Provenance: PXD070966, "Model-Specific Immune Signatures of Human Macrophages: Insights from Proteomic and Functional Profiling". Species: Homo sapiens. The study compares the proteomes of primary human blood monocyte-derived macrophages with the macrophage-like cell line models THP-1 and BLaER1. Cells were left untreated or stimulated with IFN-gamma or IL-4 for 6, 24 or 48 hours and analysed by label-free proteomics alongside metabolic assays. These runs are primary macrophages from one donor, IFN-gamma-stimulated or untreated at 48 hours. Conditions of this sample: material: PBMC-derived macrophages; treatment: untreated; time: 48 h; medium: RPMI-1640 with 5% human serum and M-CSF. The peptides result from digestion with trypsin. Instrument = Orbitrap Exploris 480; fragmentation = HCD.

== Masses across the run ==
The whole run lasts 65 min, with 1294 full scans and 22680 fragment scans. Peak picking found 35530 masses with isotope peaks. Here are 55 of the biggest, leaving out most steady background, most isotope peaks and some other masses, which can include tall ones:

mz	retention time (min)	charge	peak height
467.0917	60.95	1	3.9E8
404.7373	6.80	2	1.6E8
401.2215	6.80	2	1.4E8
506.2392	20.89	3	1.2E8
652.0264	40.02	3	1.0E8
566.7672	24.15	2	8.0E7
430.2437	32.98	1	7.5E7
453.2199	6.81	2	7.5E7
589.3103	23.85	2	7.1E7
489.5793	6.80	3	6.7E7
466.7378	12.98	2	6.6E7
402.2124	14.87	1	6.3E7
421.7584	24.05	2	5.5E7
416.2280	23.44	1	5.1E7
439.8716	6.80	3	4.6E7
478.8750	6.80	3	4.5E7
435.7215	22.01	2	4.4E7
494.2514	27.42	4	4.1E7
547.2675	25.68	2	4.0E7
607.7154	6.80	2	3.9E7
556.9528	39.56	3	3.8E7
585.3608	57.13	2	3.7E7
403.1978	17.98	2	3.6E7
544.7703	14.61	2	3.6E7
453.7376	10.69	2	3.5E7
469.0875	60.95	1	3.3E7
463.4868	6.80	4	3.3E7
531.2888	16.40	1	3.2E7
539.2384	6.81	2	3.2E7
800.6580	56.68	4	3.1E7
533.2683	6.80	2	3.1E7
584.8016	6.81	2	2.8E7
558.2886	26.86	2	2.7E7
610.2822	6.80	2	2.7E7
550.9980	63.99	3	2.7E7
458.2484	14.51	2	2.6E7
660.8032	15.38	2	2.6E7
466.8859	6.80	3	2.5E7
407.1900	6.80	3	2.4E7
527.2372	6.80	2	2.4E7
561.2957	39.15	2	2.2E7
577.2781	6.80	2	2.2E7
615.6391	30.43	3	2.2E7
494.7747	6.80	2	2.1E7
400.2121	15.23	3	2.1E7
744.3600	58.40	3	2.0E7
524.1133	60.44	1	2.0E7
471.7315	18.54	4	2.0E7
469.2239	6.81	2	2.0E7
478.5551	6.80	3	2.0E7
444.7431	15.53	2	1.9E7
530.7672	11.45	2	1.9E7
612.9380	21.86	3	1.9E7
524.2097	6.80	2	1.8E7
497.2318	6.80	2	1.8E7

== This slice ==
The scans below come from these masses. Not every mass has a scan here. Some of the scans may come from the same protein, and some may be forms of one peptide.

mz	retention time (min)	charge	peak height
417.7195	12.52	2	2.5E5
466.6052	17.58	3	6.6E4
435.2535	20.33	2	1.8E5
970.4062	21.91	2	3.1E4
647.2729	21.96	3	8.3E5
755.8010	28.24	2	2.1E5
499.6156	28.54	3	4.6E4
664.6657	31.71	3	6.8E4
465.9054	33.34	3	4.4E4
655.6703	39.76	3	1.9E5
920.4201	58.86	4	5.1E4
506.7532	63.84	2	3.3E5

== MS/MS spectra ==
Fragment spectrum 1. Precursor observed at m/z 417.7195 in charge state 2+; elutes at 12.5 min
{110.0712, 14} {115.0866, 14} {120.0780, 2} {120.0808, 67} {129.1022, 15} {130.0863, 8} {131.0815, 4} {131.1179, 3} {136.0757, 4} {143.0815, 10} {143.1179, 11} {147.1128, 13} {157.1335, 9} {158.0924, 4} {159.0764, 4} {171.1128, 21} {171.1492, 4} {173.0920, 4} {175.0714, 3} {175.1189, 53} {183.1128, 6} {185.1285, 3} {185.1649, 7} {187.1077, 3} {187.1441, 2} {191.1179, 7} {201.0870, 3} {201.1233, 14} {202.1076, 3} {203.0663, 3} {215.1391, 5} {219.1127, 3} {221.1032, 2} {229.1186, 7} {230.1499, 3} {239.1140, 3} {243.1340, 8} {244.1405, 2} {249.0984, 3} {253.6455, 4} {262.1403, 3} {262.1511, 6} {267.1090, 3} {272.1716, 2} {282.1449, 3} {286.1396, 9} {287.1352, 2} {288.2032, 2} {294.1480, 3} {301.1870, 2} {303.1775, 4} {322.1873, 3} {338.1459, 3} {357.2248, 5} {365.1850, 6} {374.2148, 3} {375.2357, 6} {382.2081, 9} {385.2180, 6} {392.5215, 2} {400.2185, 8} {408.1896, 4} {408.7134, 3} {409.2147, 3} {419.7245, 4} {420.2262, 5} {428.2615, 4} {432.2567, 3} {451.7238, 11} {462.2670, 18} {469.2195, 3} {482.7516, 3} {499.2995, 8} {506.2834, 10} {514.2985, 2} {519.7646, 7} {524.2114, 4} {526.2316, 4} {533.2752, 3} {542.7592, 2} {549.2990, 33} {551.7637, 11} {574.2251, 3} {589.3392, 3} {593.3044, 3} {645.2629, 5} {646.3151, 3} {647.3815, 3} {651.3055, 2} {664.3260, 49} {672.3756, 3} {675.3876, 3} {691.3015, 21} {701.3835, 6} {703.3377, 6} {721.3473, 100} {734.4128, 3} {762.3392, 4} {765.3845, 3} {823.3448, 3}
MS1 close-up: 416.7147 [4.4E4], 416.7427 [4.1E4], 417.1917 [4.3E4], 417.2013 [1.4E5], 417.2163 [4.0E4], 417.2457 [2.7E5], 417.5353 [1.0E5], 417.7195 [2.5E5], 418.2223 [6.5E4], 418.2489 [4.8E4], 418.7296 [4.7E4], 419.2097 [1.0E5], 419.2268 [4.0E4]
ID: LGDSSLSR, almost certain
Protein: Eukaryotic translation initiation factor 3 subunit A (EIF3A, Q14152)
Fragment annotation: y1 (175.1189) | y2 (262.1511) | y3 (375.2357) | y4 (462.2670) | y5 (549.2990) | y6 (664.3260) | y7 (721.3473) | b2 (171.1128) | b3 (286.1396) | y1-NH3 (158.0924) | y2-H2O (244.1405) | y3-H2O (357.2248) | y6-H2O (646.3151) | y7-H2O (703.3377) | a2 (143.1179) | precursor-H2O(2+) (408.7134) | internal SS (175.0714) | internal SL-H2O (183.1128) | internal SL (201.1233) | internal DS (203.0663) | precursor-H2O(2+) isotope (409.2147)

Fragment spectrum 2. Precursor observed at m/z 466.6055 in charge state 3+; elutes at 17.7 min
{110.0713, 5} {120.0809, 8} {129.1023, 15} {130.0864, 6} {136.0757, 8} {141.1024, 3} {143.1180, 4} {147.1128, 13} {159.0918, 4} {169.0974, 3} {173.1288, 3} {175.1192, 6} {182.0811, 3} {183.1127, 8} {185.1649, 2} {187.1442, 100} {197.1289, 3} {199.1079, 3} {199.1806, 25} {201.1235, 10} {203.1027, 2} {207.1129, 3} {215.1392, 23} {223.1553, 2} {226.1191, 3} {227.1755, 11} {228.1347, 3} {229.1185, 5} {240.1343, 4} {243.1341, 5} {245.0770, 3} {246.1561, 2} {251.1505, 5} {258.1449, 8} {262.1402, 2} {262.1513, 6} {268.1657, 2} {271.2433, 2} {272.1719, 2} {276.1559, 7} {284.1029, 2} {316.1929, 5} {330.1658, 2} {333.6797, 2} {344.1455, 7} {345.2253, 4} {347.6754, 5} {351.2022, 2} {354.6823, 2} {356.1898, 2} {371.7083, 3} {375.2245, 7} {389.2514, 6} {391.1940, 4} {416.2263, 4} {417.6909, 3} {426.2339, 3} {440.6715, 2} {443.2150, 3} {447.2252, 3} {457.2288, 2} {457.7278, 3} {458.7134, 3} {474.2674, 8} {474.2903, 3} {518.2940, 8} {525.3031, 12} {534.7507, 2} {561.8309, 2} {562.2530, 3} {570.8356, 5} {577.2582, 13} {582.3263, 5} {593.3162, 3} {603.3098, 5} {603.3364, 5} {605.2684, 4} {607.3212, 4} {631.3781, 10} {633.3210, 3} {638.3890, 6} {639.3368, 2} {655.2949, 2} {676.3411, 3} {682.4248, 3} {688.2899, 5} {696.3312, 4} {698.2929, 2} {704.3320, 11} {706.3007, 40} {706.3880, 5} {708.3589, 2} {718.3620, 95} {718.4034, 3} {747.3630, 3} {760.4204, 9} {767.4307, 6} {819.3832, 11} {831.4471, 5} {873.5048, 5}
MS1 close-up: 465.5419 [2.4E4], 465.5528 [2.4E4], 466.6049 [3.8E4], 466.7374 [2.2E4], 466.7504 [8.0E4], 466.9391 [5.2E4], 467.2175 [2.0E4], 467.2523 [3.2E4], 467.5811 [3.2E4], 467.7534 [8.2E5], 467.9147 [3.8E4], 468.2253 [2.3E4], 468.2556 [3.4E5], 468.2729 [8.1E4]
ID: KEPAVLELEGK(+57.02)K, more likely than not
Protein: Adenylyl cyclase-associated protein 1 (CAP1, Q01518), if the peptide is right
Fragment annotation: y1 (147.1128) | y3 (389.2514) | y4 (518.2940) | y5 (631.3781) | y5(2+) (316.1929) | y6 (760.4204) | y7 (873.5048) | y10(2+) (570.8356) | b2 (258.1449) | b4 (426.2339) | b5 (525.3031) | b6 (638.3890) | b7 (767.4307) | y1-H2O (129.1023) | y1-NH3 (130.0864) | y6-H2O(2+) (371.7083) | y10-H2O(2+) (561.8309) | b2-H2O (240.1343) | b3-H2O(2+) (169.0974)

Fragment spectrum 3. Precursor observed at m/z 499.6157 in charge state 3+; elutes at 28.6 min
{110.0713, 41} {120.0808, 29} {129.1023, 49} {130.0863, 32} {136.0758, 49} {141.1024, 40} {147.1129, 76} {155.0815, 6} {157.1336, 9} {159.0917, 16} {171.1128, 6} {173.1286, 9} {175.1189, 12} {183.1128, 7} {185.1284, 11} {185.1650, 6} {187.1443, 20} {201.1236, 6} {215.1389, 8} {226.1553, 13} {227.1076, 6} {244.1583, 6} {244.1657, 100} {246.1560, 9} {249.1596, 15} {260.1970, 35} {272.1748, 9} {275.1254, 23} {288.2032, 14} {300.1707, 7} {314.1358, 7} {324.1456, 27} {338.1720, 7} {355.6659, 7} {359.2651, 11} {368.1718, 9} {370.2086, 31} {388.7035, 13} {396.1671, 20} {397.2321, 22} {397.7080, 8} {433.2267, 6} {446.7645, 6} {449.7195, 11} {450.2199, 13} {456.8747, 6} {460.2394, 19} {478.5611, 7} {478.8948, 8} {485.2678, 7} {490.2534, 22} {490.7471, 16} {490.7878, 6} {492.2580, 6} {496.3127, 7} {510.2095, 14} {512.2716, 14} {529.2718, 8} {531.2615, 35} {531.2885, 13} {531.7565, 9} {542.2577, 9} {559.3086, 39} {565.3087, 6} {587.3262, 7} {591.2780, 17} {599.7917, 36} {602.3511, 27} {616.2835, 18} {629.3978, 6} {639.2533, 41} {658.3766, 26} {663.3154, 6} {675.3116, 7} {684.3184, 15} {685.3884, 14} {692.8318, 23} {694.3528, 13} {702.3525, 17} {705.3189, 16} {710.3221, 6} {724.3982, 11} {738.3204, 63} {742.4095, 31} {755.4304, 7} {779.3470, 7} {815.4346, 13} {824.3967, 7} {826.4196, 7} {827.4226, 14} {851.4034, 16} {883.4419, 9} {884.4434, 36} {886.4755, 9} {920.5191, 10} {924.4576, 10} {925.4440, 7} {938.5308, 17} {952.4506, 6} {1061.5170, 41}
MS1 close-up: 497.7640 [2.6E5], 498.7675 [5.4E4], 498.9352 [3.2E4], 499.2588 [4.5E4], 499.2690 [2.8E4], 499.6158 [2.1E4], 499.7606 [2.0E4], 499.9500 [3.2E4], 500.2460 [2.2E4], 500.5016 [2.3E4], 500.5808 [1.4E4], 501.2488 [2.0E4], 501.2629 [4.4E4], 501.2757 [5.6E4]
ID: K(+57.02)TLLGDGPVVTDPK, more likely than not; KTLLGD(+57.02)GPVVTDPK, less likely
Protein: Rho GDP-dissociation inhibitor 2 (ARHGDIB, P52566), if the peptide is right
Fragment annotation (first sequence): y1 (147.1129) | y2 (244.1657) | y4 (460.2394) | y5 (559.3086) | y6 (658.3766) | y7 (755.4304) | b6 (685.3884) | b7 (742.4095) | b9 (938.5308) | y1-H2O (129.1023) | y1-NH3 (130.0863) | y2-H2O (226.1553) | b4-NH3 (496.3127) | b7-H2O (724.3982) | b9-H2O (920.5191) | internal TDP (314.1358) | internal PVVTD (512.2716)

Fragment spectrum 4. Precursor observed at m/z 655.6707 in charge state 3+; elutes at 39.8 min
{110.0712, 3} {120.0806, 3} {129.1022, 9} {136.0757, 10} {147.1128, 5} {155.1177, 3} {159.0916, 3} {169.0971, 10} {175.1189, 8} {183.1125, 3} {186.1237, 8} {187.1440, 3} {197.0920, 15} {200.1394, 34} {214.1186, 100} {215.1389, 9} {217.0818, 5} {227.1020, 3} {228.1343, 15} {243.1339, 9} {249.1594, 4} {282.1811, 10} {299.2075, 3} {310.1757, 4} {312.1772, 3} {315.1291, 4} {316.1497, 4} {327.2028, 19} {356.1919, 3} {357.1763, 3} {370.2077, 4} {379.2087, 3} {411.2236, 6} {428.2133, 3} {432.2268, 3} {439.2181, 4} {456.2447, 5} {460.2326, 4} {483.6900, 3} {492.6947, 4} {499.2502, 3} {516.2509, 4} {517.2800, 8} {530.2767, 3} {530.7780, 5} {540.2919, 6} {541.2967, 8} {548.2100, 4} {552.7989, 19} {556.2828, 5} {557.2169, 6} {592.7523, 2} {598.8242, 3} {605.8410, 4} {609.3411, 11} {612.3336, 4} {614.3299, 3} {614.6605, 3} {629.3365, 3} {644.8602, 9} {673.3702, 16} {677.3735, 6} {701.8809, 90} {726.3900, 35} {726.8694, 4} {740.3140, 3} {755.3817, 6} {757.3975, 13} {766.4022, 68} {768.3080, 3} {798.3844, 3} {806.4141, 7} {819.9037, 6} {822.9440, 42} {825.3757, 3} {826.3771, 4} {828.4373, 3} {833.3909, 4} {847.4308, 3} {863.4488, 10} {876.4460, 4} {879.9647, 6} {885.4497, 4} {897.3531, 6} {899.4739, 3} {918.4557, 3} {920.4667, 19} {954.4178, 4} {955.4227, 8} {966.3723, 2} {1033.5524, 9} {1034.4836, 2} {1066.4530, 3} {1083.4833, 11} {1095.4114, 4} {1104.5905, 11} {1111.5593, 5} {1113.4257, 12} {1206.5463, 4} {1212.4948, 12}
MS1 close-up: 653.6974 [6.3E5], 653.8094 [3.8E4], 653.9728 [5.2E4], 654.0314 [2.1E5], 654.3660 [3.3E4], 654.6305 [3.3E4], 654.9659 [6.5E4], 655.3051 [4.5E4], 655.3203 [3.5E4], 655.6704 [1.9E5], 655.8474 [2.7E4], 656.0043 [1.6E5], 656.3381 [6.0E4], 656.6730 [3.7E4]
ID: VNIEGGAIALGHP(+15.99)LGASGC(+57.02)R, less likely
Protein: Acetyl-CoA acetyltransferase, cytosolic (ACAT2, Q9BWD1), if the peptide is right
Fragment annotation: y1 (175.1189) | y8 (833.3909) | y15(2+) (726.8694) | y16(2+) (755.3817) | y17(2+) (819.9037) | y18(2+) (876.4460) | b2 (214.1186) | b3 (327.2028) | b4 (456.2447) | b2-NH3 (197.0920) | b3-NH3 (310.1757) | b4-NH3 (439.2181) | b13-H2O(2+) (614.3299) | a2 (186.1237) | a3 (299.2075) | internal EGGA (315.1291) | internal NIE (357.1763) | internal ALGH (379.2087) | internal P(+15.99)LGASG (499.2502) | imm H (110.0712)

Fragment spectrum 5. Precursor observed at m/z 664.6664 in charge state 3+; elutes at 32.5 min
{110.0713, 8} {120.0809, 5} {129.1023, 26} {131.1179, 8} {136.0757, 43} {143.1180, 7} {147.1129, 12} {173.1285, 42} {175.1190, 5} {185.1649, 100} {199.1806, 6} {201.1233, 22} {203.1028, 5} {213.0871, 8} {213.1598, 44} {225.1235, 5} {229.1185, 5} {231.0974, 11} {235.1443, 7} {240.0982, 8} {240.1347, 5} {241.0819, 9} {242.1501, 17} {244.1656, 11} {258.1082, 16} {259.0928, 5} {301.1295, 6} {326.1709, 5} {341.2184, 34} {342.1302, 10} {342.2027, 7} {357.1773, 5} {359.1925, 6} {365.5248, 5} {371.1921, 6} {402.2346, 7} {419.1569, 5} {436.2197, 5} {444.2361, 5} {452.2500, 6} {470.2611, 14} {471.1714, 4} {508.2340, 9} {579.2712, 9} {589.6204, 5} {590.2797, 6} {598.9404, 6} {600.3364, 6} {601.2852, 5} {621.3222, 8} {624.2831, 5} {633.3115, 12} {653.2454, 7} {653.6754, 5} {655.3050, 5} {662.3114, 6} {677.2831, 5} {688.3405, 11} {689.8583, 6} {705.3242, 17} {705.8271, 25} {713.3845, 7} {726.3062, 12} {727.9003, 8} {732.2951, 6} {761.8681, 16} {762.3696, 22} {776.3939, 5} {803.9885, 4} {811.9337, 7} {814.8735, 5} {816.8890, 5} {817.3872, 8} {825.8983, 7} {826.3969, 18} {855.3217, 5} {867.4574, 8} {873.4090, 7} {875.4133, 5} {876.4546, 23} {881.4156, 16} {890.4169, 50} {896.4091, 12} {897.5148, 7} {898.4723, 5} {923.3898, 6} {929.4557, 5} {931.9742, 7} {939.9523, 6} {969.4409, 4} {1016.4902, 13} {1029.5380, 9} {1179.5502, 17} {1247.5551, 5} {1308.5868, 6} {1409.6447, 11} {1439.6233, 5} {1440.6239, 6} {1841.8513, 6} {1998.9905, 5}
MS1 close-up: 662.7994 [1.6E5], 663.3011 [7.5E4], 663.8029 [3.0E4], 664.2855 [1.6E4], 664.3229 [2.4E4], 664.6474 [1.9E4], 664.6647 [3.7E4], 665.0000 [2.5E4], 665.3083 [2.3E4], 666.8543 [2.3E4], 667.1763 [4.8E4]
ID: LVEQLTEYSTDKDEPPK, almost certain
Protein: Gamma-parvin (PARVG, Q9HBI0)
Fragment annotation: y1 (147.1129) | y2 (244.1656) | y3 (341.2184) | y6 (713.3845) | y8 (929.4557) | y9 (1016.4902) | y10 (1179.5502) | y10(2+) (590.2797) | y11 (1308.5868) | y12 (1409.6447) | y12(2+) (705.3242) | y14(2+) (825.8983) | y15(2+) (890.4169) | y16(2+) (939.9523) | b2 (213.1598) | b3 (342.2027) | b4 (470.2611) | b13(2+) (761.8681) | y1-H2O (129.1023) | y14-H2O(2+) (816.8890) | y15-H2O(2+) (881.4156) | b4-H2O (452.2500) | b14-H2O(2+) (817.3872) | a2 (185.1649) | internal VE-CO (201.1233) | internal TE-CO (203.1028) | internal TE-H2O (213.0871) | internal VE (229.1185) | internal TE (231.0974) | internal EQ-H2O (240.0982) | internal QL (242.1501) | internal EQ (258.1082) | internal DEP (342.1302) | internal VEQ (357.1773) | internal EQL (371.1921) | imm Y (136.0757) | y12(2+) isotope (705.8271) | b13(2+) isotope (762.3696)

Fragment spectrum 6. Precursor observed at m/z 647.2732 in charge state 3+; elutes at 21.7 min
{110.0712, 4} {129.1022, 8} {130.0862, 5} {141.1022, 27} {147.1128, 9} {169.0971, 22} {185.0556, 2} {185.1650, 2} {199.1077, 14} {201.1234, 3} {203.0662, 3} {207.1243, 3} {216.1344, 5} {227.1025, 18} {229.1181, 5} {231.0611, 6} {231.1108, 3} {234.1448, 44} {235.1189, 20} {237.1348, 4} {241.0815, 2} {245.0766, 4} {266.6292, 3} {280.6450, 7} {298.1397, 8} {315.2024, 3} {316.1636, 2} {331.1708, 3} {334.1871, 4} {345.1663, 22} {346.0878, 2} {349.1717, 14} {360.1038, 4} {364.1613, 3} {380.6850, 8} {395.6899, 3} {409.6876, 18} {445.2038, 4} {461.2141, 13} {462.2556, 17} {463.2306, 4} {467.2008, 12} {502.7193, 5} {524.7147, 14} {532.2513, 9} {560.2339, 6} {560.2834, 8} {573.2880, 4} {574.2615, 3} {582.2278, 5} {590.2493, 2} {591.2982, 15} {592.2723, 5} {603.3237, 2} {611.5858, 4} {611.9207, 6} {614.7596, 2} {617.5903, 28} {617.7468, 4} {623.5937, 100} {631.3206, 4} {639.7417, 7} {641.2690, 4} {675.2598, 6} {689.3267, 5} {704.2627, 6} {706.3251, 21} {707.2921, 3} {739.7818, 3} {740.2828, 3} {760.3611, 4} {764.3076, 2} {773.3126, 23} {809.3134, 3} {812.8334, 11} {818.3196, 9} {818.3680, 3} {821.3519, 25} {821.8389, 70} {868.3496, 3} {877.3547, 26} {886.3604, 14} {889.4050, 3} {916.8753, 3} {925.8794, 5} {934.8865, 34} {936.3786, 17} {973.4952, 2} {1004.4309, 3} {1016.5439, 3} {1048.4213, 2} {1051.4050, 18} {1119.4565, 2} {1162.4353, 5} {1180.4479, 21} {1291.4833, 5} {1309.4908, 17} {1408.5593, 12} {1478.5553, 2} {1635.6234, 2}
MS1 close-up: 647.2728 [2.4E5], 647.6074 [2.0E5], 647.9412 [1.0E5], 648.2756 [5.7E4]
ID: APEPHVEEDDDDELDSK, almost certain
Protein: Rho GDP-dissociation inhibitor 2 (ARHGDIB, P52566)
Fragment annotation: y1 (147.1128) | y2 (234.1448) | y3 (349.1717) | y4 (462.2556) | y5 (591.2982) | y6 (706.3251) | y7 (821.3519) | y8 (936.3786) | y9 (1051.4050) | y10 (1180.4479) | y11 (1309.4908) | y12 (1408.5593) | y13(2+) (773.3126) | y14(2+) (821.8389) | y15(2+) (886.3604) | y16(2+) (934.8865) | y16(3+) (623.5937) | b2 (169.0971) | b3 (298.1397) | b5 (532.2513) | b5(2+) (266.6292) | b6 (631.3206) | b6(2+) (316.1636) | b7 (760.3611) | b7(2+) (380.6850) | b8 (889.4050) | b8(2+) (445.2038) | b9 (1004.4309) | b9(2+) (502.7193) | b10 (1119.4565) | b10(2+) (560.2339) | b11(2+) (617.7468) | b12(2+) (675.2598) | b13 (1478.5553) | b13(2+) (739.7818) | y1-H2O (129.1022) | y1-NH3 (130.0862) | y2-H2O (216.1344) | y5-H2O (573.2880) | y10-H2O (1162.4353) | y11-H2O (1291.4833) | y13-H2O(2+) (764.3076) | y14-H2O(2+) (812.8334) | y15-H2O(2+) (877.3547) | y16-H2O(2+) (925.8794) | a2 (141.1022) | a6 (603.3237) | precursor-H2O(3+) (641.2690) | internal DS-H2O (185.0556) | internal PE-CO (199.1077) | internal VE-CO (201.1234) | internal DS (203.0662) | internal PH-CO (207.1243) | internal PE (227.1025) | internal VE (229.1181) | internal DD (231.0611) | internal PH (235.1189) | internal HV (237.1348) | internal ED (245.0766) | internal PHV (334.1871) | internal DDD (346.0878) | internal EDD (360.1038) | internal EPH (364.1613) | internal PEPH (461.2141) | internal EPHV (463.2306) | internal PEPHV (560.2834) | internal PHVEE (592.2723) | internal PEPHVE (689.3267) | imm H (110.0712) | b13(2+) isotope (740.2828)

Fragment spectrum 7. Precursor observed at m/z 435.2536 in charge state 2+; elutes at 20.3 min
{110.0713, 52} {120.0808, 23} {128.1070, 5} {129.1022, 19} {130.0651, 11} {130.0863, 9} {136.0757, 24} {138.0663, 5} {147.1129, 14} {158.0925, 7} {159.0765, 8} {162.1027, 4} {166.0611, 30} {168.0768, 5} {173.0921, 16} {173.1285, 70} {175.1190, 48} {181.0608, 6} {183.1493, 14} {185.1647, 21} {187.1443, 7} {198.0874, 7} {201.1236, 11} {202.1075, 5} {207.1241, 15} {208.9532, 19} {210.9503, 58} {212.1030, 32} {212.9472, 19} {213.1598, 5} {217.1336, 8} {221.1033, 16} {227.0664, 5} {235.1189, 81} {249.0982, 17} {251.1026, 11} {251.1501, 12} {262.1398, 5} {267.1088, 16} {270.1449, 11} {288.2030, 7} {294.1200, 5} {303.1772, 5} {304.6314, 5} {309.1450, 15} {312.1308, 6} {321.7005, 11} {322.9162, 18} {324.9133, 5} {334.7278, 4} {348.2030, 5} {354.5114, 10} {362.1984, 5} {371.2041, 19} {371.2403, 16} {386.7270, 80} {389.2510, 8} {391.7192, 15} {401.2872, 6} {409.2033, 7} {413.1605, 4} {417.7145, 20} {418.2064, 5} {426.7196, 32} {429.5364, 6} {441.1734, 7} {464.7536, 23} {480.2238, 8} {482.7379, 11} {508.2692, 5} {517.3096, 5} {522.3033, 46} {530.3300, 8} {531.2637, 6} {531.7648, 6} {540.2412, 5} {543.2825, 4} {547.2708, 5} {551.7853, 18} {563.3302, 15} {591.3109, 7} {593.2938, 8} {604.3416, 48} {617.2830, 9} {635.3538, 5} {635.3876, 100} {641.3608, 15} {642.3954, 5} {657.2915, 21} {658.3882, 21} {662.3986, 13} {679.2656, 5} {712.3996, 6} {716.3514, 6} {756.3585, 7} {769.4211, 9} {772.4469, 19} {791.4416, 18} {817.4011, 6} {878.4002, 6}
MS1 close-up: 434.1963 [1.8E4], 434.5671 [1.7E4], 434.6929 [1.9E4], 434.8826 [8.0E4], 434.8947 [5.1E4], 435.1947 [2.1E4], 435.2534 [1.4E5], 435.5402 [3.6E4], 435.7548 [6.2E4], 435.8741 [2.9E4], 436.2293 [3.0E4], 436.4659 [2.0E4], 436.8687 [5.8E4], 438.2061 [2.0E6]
ID: PHLAYLR, highly likely
Protein: Acetyl-CoA acetyltransferase, cytosolic (ACAT2, Q9BWD1)
Fragment annotation: y1 (175.1190) | y2 (288.2030) | y4 (522.3033) | y5 (635.3876) | y6 (772.4469) | y6(2+) (386.7270) | b2 (235.1189) | b3 (348.2030) | y1-NH3 (158.0925) | a2 (207.1241) | imm H (110.0713) | imm Y (136.0757)

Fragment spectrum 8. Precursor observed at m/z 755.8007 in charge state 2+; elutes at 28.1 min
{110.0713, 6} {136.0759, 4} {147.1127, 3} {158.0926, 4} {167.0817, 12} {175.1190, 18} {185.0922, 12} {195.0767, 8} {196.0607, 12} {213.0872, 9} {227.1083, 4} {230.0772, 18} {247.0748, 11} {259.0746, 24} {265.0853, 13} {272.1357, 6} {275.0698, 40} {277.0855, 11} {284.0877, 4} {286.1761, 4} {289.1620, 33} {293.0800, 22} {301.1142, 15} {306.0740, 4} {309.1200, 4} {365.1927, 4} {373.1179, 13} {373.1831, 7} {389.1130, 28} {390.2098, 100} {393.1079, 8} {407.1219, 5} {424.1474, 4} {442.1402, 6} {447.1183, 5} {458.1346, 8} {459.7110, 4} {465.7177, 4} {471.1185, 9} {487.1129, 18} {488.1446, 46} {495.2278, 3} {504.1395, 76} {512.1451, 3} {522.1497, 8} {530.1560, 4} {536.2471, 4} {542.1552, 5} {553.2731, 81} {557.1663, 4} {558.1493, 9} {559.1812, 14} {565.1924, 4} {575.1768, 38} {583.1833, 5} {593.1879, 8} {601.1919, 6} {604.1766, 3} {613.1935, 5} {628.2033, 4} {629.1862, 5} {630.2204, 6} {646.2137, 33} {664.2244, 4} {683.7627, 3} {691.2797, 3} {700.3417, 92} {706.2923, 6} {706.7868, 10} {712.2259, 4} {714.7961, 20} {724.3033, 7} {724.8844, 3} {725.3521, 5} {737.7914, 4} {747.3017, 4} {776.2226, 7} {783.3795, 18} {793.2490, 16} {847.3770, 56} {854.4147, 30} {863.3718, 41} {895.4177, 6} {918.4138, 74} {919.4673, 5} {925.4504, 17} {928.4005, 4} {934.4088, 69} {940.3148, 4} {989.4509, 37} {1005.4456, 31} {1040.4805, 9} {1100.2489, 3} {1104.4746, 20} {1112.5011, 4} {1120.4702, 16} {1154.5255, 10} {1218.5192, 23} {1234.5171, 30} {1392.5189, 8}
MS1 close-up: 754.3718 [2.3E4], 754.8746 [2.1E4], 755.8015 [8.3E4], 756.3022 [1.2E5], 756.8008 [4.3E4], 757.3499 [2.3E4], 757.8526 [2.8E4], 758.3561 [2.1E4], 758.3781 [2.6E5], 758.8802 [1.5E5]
ID: EM(+31.99)NDAAM(+15.99)FYTNR, highly likely
Protein: Adenylyl cyclase-associated protein 1 (CAP1, Q01518)
Fragment annotation: y1 (175.1190) | y2 (289.1620) | y3 (390.2098) | y4 (553.2731) | y5 (700.3417) | y6 (847.3770) | y7 (918.4138) | y7(2+) (459.7110) | y8 (989.4509) | y8(2+) (495.2278) | y9 (1104.4746) | y10 (1218.5192) | y11(2+) (691.2797) | b2 (293.0800) | b3 (407.1219) | b4 (522.1497) | b5 (593.1879) | b6 (664.2244) | y1-NH3 (158.0926) | y2-NH3 (272.1357) | y3-NH3 (373.1831) | y4-NH3 (536.2471) | y6-CH4SO (783.3795) | y7-CH4SO (854.4147) | y8-CH4SO (925.4504) | y9-CH4SO (1040.4805) | y10-CH4SO (1154.5255) | b2-H2O (275.0698) | b3-H2O (389.1130) | b4-H2O (504.1395) | b5-H2O (575.1768) | b6-H2O (646.2137) | b7-H2O (793.2490) | b8-H2O (940.3148) | a2 (265.0853) | a5 (565.1924) | internal ND (230.0772) | internal NDA (301.1142) | internal M(+31.99)ND (393.1079) | imm Y (136.0759)

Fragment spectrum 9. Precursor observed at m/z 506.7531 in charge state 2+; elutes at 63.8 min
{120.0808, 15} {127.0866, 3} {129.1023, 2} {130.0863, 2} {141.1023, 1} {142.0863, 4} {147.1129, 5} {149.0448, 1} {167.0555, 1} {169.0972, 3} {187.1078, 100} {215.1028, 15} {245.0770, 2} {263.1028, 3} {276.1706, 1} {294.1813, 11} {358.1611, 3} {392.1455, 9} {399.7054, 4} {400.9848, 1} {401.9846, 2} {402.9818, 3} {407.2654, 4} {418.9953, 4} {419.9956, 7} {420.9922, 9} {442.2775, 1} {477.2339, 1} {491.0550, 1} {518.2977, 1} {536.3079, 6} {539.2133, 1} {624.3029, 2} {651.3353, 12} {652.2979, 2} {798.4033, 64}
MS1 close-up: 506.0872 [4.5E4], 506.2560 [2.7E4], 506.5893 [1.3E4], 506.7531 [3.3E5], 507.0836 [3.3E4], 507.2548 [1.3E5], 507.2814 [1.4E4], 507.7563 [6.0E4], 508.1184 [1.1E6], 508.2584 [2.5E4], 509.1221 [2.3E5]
ID: DVFDELFK, almost certain
Protein: Gamma-parvin (PARVG, Q9HBI0)
Fragment annotation: y1 (147.1129) | y2 (294.1813) | y3 (407.2654) | y4 (536.3079) | y5 (651.3353) | y6 (798.4033) | y6(2+) (399.7054) | b2 (215.1028) | y1-H2O (129.1023) | y1-NH3 (130.0863) | y2-H2O (276.1706) | y4-H2O (518.2977) | a2 (187.1078) | internal DE (245.0770) | internal FD (263.1028) | internal DEL (358.1611) | internal FDE (392.1455) | imm F (120.0808)

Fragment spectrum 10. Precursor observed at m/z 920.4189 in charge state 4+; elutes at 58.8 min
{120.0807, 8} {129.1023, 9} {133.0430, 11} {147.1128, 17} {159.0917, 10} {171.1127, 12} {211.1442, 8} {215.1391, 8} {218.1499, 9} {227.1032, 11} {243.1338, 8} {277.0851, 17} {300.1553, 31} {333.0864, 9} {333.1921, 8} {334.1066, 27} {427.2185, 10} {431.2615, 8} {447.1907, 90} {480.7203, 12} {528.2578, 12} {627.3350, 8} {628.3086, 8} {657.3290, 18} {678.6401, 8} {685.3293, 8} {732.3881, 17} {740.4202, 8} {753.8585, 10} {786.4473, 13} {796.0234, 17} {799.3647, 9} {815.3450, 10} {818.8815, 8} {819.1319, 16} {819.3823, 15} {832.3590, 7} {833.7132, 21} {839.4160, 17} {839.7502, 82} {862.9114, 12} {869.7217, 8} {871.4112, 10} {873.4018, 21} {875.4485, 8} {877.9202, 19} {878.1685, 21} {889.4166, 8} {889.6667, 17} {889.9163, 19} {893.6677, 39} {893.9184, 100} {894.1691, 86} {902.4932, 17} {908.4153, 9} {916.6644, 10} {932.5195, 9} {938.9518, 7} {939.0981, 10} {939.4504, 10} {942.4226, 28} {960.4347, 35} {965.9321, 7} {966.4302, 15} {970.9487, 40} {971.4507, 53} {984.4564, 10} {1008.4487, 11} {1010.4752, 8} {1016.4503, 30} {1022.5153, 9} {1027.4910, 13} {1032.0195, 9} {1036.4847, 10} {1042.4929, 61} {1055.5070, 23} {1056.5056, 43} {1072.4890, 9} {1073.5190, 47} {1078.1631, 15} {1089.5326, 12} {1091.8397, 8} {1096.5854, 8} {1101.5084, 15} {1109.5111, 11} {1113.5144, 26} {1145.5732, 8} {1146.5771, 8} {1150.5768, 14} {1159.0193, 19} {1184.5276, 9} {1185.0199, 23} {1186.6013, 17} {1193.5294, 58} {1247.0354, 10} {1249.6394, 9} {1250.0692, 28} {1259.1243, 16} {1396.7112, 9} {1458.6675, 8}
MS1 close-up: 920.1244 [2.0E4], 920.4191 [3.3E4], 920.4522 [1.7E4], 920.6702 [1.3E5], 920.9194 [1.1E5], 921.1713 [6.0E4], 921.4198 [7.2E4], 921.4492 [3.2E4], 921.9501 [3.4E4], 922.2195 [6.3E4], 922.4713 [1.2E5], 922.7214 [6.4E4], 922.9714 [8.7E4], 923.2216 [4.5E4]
ID: IGEM(+15.99)PLTDSILC(+57.02)DGLTDAFHNC(+57.02)HM(+31.99)GITAENVAK, less likely
Protein: Acetyl-CoA acetyltransferase, cytosolic (ACAT2, Q9BWD1), if the peptide is right
Fragment annotation: y1 (147.1128) | y2 (218.1499) | y4 (431.2615) | y7 (732.3881) | y9 (902.4932) | y20(2+) (1109.5111) | y22(2+) (1247.0354) | y29(3+) (1078.1631) | b2 (171.1127) | b3 (300.1553) | b4 (447.1907) | b6 (657.3290) | b8 (873.4018) | b9 (960.4347) | b10 (1073.5190) | b11 (1186.6013) | b21(2+) (1159.0193) | y1-H2O (129.1023) | y19-NH3(2+) (1072.4890) | b9-H2O (942.4226) | b10-H2O (1055.5070) | internal C(+57.02)DG (333.0864) | internal GEM(+15.99) (334.1066) | internal PLTD (427.2185) | internal PLTDSI (627.3350) | imm F (120.0807) | imm C(cam) (133.0430)

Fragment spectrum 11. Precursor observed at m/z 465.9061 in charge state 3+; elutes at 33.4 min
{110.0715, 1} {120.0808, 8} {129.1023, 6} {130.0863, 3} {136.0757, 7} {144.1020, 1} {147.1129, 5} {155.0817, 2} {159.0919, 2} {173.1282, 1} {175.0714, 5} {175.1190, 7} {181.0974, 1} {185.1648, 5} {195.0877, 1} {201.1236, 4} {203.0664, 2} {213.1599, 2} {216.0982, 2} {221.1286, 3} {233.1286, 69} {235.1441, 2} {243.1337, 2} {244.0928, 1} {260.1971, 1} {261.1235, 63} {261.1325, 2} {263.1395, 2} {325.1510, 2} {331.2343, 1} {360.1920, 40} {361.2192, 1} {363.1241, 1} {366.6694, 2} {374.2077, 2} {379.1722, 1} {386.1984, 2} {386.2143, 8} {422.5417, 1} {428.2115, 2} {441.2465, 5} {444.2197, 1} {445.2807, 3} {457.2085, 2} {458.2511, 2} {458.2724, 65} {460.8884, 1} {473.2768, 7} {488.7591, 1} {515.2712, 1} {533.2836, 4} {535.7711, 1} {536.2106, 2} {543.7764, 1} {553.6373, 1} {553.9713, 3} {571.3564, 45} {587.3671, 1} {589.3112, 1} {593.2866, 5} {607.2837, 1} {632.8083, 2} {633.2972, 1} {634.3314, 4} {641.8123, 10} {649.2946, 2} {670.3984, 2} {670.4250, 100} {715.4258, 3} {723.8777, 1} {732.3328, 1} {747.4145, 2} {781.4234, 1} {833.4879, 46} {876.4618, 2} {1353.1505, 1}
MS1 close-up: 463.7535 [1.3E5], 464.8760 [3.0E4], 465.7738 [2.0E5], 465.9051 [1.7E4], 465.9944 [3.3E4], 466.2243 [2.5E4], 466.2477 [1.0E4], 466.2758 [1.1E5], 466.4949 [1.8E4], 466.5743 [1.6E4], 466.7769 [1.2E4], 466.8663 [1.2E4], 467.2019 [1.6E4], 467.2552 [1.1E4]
ID: LPDGHELTFPNR, highly likely
Protein: Galectin-2 (LGALS2, P05162)
Fragment annotation: y1 (175.1190) | y3 (386.2143) | y4 (533.2836) | y5 (634.3314) | y6 (747.4145) | y6(2+) (374.2077) | y7 (876.4618) | y9(2+) (535.7711) | y10(2+) (593.2866) | y11(2+) (641.8123) | y11(3+) (428.2115) | b6 (649.2946) | b6(2+) (325.1510) | y4-H2O (515.2712) | y11-H2O(2+) (632.8083) | y11-NH3(2+) (633.2972) | imm H (110.0715) | imm F (120.0808)

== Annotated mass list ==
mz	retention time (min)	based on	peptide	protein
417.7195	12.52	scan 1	LGDSSLSR	EIF3A
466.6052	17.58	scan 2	KEPAVLELEGK(+57.02)K (uncertain)	CAP1, if the peptide is right
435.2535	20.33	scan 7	PHLAYLR	ACAT2
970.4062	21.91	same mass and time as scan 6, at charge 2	APEPHVEEDDDDELDSK	ARHGDIB
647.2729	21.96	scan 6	APEPHVEEDDDDELDSK	ARHGDIB
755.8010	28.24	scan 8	EM(+31.99)NDAAM(+15.99)FYTNR	CAP1
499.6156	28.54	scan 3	K(+57.02)TLLGDGPVVTDPK (uncertain)	ARHGDIB, if the peptide is right
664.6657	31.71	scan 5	LVEQLTEYSTDKDEPPK	PARVG
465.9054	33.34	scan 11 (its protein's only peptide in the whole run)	LPDGHELTFPNR	LGALS2 (rests on one peptide)
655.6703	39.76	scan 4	VNIEGGAIALGHP(+15.99)LGASGC(+57.02)R (only a guess)	ACAT2, if the peptide is right
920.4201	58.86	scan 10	IGEM(+15.99)PLTDSILC(+57.02)DGLTDAFHNC(+57.02)HM(+31.99)GITAENVAK (only a guess)	ACAT2, if the peptide is right
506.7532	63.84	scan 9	DVFDELFK	PARVG

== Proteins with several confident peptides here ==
- Scans 5 and 9: 2 peptides of Gamma-parvin (PARVG, Q9HBI0). These scans cover residues 179-203 of its 331 residues.